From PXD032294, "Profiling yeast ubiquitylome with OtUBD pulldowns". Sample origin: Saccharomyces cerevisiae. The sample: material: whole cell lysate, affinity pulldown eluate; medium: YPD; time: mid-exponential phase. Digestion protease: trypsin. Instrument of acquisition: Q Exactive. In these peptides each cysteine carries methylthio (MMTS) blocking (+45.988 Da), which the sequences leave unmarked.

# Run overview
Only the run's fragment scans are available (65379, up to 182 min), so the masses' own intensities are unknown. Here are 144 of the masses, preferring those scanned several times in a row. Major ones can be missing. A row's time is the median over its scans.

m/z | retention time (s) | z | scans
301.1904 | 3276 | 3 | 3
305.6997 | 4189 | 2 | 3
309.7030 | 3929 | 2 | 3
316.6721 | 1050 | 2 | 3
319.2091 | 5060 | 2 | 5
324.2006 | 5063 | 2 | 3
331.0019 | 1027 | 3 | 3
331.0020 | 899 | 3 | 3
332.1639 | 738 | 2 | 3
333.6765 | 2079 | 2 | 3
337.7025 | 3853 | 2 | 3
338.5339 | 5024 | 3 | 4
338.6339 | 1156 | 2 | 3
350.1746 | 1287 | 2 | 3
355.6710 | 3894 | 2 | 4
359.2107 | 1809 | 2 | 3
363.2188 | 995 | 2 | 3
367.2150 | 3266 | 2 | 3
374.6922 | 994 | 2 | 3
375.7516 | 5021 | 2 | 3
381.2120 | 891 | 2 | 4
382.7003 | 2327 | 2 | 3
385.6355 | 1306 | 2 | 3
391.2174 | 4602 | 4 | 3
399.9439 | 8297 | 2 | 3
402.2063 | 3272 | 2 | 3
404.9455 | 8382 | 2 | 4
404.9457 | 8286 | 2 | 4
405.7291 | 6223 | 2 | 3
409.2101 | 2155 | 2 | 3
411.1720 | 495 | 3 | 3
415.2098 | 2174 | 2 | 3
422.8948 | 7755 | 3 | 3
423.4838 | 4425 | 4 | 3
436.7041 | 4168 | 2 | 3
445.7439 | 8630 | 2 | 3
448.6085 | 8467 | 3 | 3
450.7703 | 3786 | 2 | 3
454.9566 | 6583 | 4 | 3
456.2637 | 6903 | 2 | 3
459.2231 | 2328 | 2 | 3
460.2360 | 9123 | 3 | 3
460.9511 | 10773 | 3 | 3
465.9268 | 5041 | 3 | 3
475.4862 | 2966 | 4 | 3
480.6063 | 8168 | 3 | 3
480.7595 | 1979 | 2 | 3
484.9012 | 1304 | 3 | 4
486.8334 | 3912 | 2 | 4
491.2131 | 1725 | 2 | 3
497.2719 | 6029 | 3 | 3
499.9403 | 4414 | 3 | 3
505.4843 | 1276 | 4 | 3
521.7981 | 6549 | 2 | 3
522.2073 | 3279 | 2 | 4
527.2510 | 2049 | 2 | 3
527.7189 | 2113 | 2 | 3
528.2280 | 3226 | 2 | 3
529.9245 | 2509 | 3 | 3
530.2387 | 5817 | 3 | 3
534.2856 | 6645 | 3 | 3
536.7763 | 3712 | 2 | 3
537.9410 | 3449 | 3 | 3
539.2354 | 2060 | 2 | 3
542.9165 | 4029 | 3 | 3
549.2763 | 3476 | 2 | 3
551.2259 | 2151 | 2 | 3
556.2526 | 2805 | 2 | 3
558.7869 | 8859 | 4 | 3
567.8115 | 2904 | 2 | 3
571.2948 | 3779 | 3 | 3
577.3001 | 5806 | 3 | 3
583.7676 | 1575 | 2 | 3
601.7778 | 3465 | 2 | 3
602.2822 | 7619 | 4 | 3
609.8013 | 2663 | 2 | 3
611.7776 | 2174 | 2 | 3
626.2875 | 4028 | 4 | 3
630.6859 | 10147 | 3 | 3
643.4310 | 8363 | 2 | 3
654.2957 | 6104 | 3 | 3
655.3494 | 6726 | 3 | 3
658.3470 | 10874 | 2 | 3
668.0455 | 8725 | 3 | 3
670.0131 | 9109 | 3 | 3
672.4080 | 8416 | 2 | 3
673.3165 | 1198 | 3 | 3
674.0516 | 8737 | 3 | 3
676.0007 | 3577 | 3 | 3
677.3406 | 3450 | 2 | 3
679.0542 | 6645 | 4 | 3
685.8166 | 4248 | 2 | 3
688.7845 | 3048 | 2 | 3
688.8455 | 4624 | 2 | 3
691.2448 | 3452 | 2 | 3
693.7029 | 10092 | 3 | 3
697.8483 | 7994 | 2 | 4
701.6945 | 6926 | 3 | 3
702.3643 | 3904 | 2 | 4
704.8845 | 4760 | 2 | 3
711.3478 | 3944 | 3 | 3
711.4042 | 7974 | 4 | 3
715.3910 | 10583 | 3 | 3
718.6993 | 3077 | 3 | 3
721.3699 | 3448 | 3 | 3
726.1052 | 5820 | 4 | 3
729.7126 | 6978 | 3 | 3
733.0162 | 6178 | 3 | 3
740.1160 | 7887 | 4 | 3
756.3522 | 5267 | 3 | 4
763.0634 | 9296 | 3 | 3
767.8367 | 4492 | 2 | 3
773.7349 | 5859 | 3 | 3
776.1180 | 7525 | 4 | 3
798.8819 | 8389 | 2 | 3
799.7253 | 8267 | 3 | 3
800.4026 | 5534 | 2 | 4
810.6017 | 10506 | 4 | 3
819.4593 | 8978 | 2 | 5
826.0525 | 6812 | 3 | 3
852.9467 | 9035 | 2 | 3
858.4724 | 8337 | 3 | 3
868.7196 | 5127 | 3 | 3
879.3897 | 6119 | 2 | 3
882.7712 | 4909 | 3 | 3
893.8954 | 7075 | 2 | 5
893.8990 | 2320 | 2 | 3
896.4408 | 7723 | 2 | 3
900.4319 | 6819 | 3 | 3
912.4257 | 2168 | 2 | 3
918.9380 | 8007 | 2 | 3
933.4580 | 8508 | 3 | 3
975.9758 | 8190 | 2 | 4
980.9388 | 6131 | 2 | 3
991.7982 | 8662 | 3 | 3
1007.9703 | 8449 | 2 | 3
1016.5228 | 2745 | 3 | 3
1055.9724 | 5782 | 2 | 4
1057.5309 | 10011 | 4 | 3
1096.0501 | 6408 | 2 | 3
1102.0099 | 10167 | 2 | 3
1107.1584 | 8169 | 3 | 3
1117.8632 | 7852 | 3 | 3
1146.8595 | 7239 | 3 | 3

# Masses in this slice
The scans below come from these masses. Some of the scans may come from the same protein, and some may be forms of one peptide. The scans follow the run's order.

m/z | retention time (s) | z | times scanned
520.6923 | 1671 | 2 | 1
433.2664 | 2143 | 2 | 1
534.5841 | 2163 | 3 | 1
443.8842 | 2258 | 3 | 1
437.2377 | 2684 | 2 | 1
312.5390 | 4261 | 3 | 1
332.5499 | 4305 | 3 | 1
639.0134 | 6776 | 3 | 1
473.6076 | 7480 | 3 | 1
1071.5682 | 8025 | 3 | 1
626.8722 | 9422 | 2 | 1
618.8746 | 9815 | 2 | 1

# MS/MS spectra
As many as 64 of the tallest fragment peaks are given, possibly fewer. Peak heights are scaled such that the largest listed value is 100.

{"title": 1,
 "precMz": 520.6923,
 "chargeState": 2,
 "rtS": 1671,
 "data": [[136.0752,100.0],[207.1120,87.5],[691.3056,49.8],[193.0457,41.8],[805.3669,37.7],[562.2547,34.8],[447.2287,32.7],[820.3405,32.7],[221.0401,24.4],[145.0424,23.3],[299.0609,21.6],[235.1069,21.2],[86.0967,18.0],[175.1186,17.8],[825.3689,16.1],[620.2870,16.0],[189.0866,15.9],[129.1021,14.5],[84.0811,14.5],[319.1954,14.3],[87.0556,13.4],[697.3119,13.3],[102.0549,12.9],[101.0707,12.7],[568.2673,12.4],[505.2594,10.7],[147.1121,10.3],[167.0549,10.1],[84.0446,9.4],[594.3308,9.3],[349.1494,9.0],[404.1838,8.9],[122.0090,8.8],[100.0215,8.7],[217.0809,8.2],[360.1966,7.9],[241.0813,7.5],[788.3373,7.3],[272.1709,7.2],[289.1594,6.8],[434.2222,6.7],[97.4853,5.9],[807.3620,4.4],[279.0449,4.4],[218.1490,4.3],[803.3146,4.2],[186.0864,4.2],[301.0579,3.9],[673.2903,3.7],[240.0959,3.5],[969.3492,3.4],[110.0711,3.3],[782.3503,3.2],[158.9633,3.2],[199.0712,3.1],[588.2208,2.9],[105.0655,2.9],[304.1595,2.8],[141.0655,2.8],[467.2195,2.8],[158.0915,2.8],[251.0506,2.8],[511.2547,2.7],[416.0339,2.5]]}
Annotated peaks: 84.04 -> immonium E-H2O | 87.06 -> immonium N | 102.05 -> immonium E | 158.09 -> y1-NH3 | 175.12 -> y1 | 193.05 -> a2 | 221.04 -> b2 | 289.16 -> y2 | 360.20 -> y3 | 447.23 -> y4 | 562.25 -> y5 | 673.29 -> y6-H2O | 691.31 -> y6 | 803.31 -> y7-NH3 | 820.34 -> y7
Suggested sequence: ACEEDSANR
Chance of being right: 99%
Could also be: -
From: rDNA transcriptional regulator POL5 (POL5, P39985)
Probably mixed in: AYNADADTAK, charge 2, m/z 520.24; its peaks: 147.11 -> y1 | 218.15 -> y2 | 235.11 -> b2 | 319.20 -> y3 | 349.15 -> b3 | 434.22 -> y4 | 505.26 -> y5 | 620.29 -> y6 | 805.37 -> y8

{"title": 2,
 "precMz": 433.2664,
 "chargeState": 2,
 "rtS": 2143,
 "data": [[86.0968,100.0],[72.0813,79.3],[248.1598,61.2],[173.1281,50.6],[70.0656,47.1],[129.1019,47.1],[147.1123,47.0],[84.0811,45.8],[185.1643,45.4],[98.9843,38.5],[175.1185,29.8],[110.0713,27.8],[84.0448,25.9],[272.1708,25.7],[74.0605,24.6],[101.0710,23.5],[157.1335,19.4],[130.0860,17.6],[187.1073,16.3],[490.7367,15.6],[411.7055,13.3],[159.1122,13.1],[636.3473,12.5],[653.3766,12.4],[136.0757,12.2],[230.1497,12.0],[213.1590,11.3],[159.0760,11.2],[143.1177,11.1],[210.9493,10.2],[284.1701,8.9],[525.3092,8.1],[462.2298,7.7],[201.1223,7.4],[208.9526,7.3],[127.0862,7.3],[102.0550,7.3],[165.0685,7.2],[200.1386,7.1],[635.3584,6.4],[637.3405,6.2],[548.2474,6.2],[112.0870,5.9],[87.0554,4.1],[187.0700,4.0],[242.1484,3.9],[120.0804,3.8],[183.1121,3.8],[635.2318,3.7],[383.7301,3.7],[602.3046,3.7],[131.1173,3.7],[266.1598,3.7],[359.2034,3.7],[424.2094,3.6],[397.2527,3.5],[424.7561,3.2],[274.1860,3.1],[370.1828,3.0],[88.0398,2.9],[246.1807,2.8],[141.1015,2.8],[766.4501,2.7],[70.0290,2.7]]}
Annotated peaks: 72.08 -> immonium V | 84.04 -> immonium Q-NH3 | 84.08 -> immonium K-NH3 | 86.10 -> immonium L/I | 101.07 -> immonium Q | 110.07 -> immonium H | 129.10 -> y1-H2O | 130.09 -> y1-NH3 | 147.11 -> y1 | 185.16 -> a2 | 213.16 -> b2 | 266.16 -> y2-H2O | 284.17 -> y2 | 383.73 -> y6++ | 397.25 -> y3 | 424.76 -> prec-NH3++ | 525.31 -> y4 | 636.35 -> y5-NH3 | 653.38 -> y5 | 766.45 -> y6
Suggested sequence: VLQQLHK
Chance of being right: 99%
Could also be: -
From: Phosphoribosylglycinamide formyltransferase (ADE8, P04161)

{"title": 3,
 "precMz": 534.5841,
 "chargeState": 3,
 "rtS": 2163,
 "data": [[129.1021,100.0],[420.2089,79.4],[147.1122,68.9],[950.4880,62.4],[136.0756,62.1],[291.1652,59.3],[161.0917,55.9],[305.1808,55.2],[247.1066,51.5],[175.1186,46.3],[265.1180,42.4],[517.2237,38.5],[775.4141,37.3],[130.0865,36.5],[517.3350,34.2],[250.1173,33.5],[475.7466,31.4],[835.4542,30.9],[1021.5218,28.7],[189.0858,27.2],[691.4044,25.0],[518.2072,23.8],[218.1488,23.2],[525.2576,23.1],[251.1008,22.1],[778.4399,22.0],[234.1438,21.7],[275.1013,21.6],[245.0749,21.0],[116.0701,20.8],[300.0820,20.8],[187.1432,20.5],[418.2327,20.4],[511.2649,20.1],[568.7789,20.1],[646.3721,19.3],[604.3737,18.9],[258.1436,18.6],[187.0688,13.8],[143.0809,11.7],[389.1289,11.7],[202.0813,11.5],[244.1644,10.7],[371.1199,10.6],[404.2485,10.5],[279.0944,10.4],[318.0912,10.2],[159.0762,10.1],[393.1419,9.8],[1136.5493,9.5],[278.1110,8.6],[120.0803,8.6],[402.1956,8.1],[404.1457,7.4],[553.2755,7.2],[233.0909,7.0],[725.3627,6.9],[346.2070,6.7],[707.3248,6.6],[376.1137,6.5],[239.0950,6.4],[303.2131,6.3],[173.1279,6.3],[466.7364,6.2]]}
Annotated peaks: 136.08 -> immonium Y | 161.09 -> a2 | 175.12 -> y1 | 189.09 -> b2 | 303.21 -> y2 | 346.21 -> y6++ | 393.14 -> internal NYD | 418.23 -> y8++ | 466.74 -> y9-H2O++ | 475.75 -> y9++ | 511.26 -> y10++ | 568.78 -> y11++ | 604.37 -> y5 | 691.40 -> y6 | 707.32 -> y13++ | 778.44 -> y7 | 835.45 -> y8 | 950.49 -> y9 | 1021.52 -> y10 | 1136.55 -> y11
Suggested sequence: TSNYDAN(+0.98)GSSSTIKR
Chance of being right: 99%
Could also be: -
From: Protein MAM3 (MAM3, Q12296)

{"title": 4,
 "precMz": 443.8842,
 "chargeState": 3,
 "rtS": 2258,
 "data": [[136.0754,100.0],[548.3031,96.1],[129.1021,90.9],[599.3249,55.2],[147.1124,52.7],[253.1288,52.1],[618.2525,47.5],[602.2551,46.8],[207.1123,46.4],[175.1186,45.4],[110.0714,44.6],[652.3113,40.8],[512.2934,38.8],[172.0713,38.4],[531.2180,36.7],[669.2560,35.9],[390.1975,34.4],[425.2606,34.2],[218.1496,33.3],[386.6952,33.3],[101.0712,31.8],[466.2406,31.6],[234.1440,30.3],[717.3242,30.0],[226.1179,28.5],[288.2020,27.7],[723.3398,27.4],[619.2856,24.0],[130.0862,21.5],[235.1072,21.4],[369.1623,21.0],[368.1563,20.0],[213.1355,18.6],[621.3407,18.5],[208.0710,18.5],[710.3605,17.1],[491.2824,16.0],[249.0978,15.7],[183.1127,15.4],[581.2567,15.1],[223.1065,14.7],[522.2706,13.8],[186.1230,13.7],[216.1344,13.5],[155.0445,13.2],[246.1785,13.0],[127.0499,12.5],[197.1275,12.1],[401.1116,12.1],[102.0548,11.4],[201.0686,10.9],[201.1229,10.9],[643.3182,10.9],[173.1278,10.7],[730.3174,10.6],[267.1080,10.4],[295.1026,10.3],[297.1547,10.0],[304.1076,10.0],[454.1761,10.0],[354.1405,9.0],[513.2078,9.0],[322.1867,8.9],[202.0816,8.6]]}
Annotated peaks: 102.05 -> immonium E | 110.07 -> immonium H | 129.10 -> y1-H2O | 130.09 -> y1-NH3 | 147.11 -> y1 | 216.13 -> y2-H2O | 234.14 -> y2 | 354.14 -> b3 | 491.28 -> y5 | 548.30 -> y6 | 669.26 -> b6
Suggested sequence: SEHSNNLGGSLSK
Chance of being right: 99%
Could also be: -
From: rDNA transcriptional regulator POL5 (POL5, P39985)

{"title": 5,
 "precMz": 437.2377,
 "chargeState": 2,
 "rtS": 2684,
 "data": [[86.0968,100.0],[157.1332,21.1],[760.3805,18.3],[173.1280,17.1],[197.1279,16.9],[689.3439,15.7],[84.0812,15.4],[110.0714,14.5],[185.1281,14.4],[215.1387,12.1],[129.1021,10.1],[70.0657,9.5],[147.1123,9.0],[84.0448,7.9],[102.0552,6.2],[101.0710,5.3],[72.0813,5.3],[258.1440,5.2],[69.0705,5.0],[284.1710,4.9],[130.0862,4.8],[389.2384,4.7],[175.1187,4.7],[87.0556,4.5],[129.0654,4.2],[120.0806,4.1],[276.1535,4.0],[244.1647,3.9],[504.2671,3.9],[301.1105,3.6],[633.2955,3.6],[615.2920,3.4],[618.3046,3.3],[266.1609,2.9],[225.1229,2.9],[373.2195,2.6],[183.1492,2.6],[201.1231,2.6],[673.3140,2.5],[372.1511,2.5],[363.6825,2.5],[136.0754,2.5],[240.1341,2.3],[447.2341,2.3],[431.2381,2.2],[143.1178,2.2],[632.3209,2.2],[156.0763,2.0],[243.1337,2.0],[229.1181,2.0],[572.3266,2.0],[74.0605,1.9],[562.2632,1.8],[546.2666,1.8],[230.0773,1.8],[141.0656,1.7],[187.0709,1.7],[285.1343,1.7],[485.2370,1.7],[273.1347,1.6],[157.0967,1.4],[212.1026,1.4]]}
Annotated peaks: 84.04 -> immonium E-H2O | 84.08 -> immonium K-NH3 | 86.10 -> immonium L/I | 87.06 -> immonium N | 102.06 -> immonium E | 129.10 -> y1-H2O | 130.09 -> y1-NH3 | 147.11 -> y1 | 157.13 -> a2 | 185.13 -> b2 | 201.12 -> internal DL-CO | 215.14 -> internal LE-CO | 225.12 -> internal LE-H2O | 229.12 -> internal DL | 230.08 -> internal ND | 243.13 -> internal LE | 258.14 -> y2-H2O | 276.15 -> y2 | 301.11 -> internal AND | 372.15 -> internal AAND | 389.24 -> y3 | 485.24 -> b5 | 504.27 -> y4 | 618.30 -> y5 | 689.34 -> y6 | 760.38 -> y7
Suggested sequence: IAANDLEK
Chance of being right: 99%
Could also be: -
From: Eukaryotic translation initiation factor 5B (FUN12, P39730)

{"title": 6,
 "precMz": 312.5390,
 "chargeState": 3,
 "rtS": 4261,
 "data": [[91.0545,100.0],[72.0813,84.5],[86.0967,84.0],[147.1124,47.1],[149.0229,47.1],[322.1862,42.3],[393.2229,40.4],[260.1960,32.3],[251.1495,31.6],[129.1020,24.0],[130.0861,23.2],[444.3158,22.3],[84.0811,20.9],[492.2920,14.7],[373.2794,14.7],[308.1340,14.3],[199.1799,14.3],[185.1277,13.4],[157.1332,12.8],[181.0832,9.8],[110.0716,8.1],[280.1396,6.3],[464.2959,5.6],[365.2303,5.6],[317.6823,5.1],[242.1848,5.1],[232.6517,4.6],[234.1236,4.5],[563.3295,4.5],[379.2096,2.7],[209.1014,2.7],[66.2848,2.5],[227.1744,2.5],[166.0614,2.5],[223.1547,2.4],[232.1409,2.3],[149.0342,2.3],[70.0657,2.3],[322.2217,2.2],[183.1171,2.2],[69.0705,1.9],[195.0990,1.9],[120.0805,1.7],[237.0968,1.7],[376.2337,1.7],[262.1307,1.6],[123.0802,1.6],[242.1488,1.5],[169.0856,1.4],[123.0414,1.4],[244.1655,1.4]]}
Annotated peaks: 72.08 -> immonium V | 84.08 -> immonium K-NH3 | 86.10 -> immonium L/I | 110.07 -> immonium H | 129.10 -> y1-H2O | 130.09 -> y1-NH3 | 147.11 -> y1 | 157.13 -> internal AL-CO | 185.13 -> internal AL | 199.18 -> internal LI-CO | 209.10 -> internal HA | 223.15 -> a2 | 227.17 -> internal LI | 242.15 -> internal AAV | 242.18 -> y2-H2O | 251.15 -> b2 | 260.20 -> y2 | 280.14 -> internal HAA | 322.19 -> b3 | 365.23 -> a4 | 373.28 -> y3 | 379.21 -> internal HAAV | 393.22 -> b4 | 444.32 -> y4 | 464.30 -> a5 | 492.29 -> b5 | 563.33 -> b6
Suggested sequence: LHAAVALIK
Chance of being right: 99%
Could also be: -
From: rDNA transcriptional regulator POL5 (POL5, P39985)

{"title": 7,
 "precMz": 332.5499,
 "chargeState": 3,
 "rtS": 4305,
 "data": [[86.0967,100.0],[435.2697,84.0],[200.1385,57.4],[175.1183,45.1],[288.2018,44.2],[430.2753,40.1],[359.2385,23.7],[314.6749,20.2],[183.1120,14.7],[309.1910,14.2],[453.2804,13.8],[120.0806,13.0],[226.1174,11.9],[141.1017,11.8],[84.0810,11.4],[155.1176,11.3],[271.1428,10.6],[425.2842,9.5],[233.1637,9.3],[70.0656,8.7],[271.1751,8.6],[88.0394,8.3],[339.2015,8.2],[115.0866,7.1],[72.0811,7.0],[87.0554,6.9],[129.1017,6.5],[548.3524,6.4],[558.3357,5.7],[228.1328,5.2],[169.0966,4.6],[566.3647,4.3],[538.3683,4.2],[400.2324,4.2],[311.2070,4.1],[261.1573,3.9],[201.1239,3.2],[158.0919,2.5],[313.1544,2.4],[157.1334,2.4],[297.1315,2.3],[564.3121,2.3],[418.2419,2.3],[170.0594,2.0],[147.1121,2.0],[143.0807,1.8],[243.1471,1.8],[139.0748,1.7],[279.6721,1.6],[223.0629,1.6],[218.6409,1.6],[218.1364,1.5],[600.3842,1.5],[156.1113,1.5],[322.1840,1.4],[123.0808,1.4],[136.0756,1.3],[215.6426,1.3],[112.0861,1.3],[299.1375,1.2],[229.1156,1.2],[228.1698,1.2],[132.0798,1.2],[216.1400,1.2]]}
Annotated peaks: 70.07 -> immonium P | 72.08 -> immonium V | 84.08 -> immonium K-NH3 | 86.10 -> immonium L/I | 112.09 -> immonium R-NH3 | 115.09 -> internal AA-CO | 141.10 -> internal PA-CO | 143.08 -> internal AA | 158.09 -> y1-NH3 | 169.10 -> internal PA | 175.12 -> y1 | 215.64 -> y4++ | 218.14 -> b5-H2O++ | 226.12 -> internal PAG | 228.17 -> b2 | 271.18 -> y2-NH3 | 288.20 -> y2 | 339.20 -> internal PAGL | 359.24 -> y3 | 425.28 -> a5 | 430.28 -> y4 | 435.27 -> b5-H2O | 453.28 -> b5 | 538.37 -> a6 | 548.35 -> b6-H2O | 566.36 -> b6 | 600.38 -> y6
Suggested sequence: KVPAGLAALR
Chance of being right: 99%
Could also be: -
From: Eukaryotic translation initiation factor 5B (FUN12, P39730)

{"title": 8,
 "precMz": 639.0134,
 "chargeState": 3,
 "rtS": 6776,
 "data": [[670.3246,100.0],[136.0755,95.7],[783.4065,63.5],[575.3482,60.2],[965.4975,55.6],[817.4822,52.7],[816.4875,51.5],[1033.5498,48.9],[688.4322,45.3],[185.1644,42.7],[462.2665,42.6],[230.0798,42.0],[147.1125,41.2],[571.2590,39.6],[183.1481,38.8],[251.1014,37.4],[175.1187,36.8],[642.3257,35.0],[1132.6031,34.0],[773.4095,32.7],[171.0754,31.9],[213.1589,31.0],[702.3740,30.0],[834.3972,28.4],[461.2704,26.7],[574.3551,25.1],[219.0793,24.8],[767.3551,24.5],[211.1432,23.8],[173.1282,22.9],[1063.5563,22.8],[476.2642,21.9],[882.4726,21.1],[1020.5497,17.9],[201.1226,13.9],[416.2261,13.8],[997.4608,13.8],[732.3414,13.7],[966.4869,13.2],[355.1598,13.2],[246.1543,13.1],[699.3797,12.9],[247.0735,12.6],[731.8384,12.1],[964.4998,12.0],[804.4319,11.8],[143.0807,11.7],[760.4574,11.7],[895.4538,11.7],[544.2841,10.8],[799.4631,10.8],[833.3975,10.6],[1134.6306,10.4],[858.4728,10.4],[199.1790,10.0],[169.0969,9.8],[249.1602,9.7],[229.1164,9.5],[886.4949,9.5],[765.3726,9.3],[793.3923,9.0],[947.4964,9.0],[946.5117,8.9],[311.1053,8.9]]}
Annotated peaks: 147.11 -> y1 | 461.27 -> y4 | 571.26 -> b6 | 574.36 -> y5 | 642.33 -> a7 | 670.32 -> b7 | 760.46 -> y7 | 783.41 -> b8 | 799.46 -> y8-H2O | 817.48 -> y8 | 882.47 -> b9 | 946.51 -> y9 | 1033.55 -> y10 | 1132.60 -> y11
Suggested sequence: GRGDANVIVSEGSVLSNIK
Chance of being right: 99%
Could also be: -
From: SNF1-activating kinase 1 (SAK1, P38990)

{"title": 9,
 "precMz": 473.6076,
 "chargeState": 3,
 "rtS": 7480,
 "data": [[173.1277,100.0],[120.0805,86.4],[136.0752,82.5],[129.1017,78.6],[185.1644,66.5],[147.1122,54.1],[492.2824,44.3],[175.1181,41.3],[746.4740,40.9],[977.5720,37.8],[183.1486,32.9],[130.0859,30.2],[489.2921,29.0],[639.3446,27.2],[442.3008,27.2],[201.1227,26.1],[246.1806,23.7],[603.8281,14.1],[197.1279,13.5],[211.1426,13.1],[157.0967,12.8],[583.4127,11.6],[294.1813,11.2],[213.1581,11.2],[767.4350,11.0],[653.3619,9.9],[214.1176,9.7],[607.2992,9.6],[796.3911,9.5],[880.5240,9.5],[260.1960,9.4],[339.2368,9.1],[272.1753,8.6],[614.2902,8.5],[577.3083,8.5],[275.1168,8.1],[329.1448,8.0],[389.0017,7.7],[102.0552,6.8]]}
Annotated peaks: 120.08 -> immonium F | 129.10 -> y1-H2O | 130.09 -> y1-NH3 | 147.11 -> y1 | 183.15 -> internal PL-CO | 185.16 -> a2 | 211.14 -> internal PL | 213.16 -> b2 | 214.12 -> internal VN | 294.18 -> y2 | 329.14 -> internal VND | 339.24 -> internal PLK | 489.29 -> y8++ | 492.28 -> y4 | 603.83 -> y10++ | 639.34 -> y5 | 653.36 -> y11++ | 767.44 -> y6 | 880.52 -> y7 | 977.57 -> y8
Suggested sequence: IVNDPLKFPTFK
Chance of being right: 99%
Could also be: -
From: SNF1-activating kinase 1 (SAK1, P38990)

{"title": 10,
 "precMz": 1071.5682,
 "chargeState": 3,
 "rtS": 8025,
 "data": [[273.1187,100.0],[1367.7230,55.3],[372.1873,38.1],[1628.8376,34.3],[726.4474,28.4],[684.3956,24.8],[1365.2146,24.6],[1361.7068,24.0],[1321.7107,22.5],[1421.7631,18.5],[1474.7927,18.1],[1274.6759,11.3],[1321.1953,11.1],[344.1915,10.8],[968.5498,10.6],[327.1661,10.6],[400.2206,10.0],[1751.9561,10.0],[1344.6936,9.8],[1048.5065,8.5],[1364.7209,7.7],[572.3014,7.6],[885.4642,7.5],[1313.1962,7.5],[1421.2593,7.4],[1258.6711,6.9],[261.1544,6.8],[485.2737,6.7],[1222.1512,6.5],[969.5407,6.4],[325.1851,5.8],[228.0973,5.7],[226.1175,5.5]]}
Annotated peaks: 226.12 -> internal PQ | 261.15 -> y2 | 273.12 -> b3 | 325.19 -> internal PQV | 327.17 -> internal TPQ | 344.19 -> a4 | 372.19 -> b4 | 485.27 -> b5 | 572.30 -> b6 | 684.40 -> y6 | 885.46 -> y8 | 1222.15 -> y23++ | 1321.20 -> y25++ | 1361.71 -> b27-NH3++ | 1364.72 -> y26++ | 1367.72 -> y13 | 1421.26 -> y27++ | 1421.76 -> y27++ isotope | 1751.96 -> y17
Suggested sequence: SNAVLSPTPQVTEHGTIIPSNLASNPLNVNK
Chance of being right: 90%
Could also be: -
From: Protein MAM3 (MAM3, Q12296)

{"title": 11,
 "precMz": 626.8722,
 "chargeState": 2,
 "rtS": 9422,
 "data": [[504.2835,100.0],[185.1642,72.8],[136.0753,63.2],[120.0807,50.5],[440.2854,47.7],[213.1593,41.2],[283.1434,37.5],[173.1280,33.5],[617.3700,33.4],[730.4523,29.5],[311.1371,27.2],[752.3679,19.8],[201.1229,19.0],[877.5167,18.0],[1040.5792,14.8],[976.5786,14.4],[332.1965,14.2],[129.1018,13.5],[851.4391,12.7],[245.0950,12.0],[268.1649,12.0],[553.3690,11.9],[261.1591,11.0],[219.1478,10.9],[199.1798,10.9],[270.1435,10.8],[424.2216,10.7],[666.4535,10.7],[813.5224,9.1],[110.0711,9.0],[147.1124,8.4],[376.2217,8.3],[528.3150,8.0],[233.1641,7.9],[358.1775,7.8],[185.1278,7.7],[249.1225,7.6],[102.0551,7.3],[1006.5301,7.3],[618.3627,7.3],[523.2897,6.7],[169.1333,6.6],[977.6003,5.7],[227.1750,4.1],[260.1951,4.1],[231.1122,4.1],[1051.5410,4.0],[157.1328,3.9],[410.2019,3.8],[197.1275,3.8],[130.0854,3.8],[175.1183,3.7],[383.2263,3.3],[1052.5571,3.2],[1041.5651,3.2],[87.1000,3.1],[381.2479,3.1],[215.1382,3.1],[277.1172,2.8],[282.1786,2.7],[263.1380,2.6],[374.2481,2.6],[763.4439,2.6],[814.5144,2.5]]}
Annotated peaks: 120.08 -> immonium F | 129.10 -> y1-H2O | 130.09 -> y1-NH3 | 136.08 -> immonium Y | 147.11 -> y1 | 185.16 -> a2 | 199.18 -> internal II-CO | 213.16 -> b2 | 227.18 -> internal II | 233.16 -> internal FI-CO | 245.10 -> internal PM(+15.99) | 260.20 -> y2 | 261.16 -> internal FI | 263.14 -> internal VY | 283.14 -> internal YF-CO | 311.14 -> internal YF | 358.18 -> internal IPM(+15.99) | 376.22 -> b3 | 424.22 -> internal YFI | 440.29 -> y4-CH4SO | 504.28 -> y4 | 523.29 -> b4 | 553.37 -> y5-CH4SO | 617.37 -> y5 | 618.36 -> prec-NH3++ | 666.45 -> y6-CH4SO | 730.45 -> y6 | 813.52 -> y7-CH4SO | 877.52 -> y7 | 976.58 -> y8-CH4SO | 1040.58 -> y8
Suggested sequence: LVYFIIPM(+15.99)LK
Chance of being right: 99%
Could also be: -
From: rDNA transcriptional regulator POL5 (POL5, P39985)

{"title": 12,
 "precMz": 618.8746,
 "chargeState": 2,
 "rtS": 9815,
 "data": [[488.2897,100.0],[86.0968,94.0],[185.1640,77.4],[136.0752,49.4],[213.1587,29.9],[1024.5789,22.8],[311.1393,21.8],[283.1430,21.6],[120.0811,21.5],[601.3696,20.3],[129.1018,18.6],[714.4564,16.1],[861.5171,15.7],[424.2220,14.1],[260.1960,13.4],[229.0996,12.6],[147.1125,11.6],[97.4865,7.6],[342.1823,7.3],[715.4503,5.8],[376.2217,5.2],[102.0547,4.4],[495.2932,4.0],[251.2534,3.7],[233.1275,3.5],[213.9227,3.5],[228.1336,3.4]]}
Compared with scan 11, this peptide measures about 16.00 Da lighter. Recurring here: that scan's b2, b3, y1 and y2. Shifted by that mass: that scan's y4 to 488.29, y5 to 601.37, y6 to 714.46, y7 to 861.52, y8 to 1024.58.
Annotated peaks: 86.10 -> immonium L/I | 120.08 -> immonium F | 129.10 -> y1-H2O | 136.08 -> immonium Y | 147.11 -> y1 | 185.16 -> a2 | 213.16 -> b2 | 229.10 -> internal PM | 260.20 -> y2 | 283.14 -> internal YF-CO | 311.14 -> internal YF | 342.18 -> internal IPM | 376.22 -> b3 | 424.22 -> internal YFI | 488.29 -> y4 | 601.37 -> y5 | 714.46 -> y6 | 861.52 -> y7 | 1024.58 -> y8
Suggested sequence: LVYFIIPMLK
Chance of being right: 99%
Could also be: -
From: rDNA transcriptional regulator POL5 (POL5, P39985)

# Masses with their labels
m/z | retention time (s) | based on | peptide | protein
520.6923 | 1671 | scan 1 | ACEEDSANR | POL5
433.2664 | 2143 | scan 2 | VLQQLHK | ADE8
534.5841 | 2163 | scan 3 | TSNYDAN(+0.98)GSSSTIKR | MAM3
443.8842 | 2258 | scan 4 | SEHSNNLGGSLSK | POL5
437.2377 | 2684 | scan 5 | IAANDLEK | FUN12
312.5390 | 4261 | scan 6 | LHAAVALIK | POL5
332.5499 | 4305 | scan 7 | KVPAGLAALR | FUN12
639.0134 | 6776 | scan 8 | GRGDANVIVSEGSVLSNIK | SAK1
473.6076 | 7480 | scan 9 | IVNDPLKFPTFK | SAK1
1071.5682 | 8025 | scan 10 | SNAVLSPTPQVTEHGTIIPSNLASNPLNVNK | MAM3
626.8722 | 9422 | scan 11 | LVYFIIPM(+15.99)LK | POL5
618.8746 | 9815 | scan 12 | LVYFIIPMLK | POL5

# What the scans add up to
- Scans 1, 4, 6, 11 and 12: 4 peptides of rDNA transcriptional regulator POL5 (POL5, P39985). These scans cover residues 22-30, 406-414 and 871-893 of its 1022 residues.
- Scans 3 and 10: 2 peptides of Protein MAM3 (MAM3, Q12296). These scans cover residues 470-500 and 692-706 of its 706 residues.
- Scans 5 and 7: 2 peptides of Eukaryotic translation initiation factor 5B (FUN12, P39730). These scans cover residues 165-174 and 707-714 of its 1002 residues.
- Scans 8 and 9: 2 peptides of SNF1-activating kinase 1 (SAK1, P38990). These scans cover residues 391-402 and 532-550 of its 1142 residues.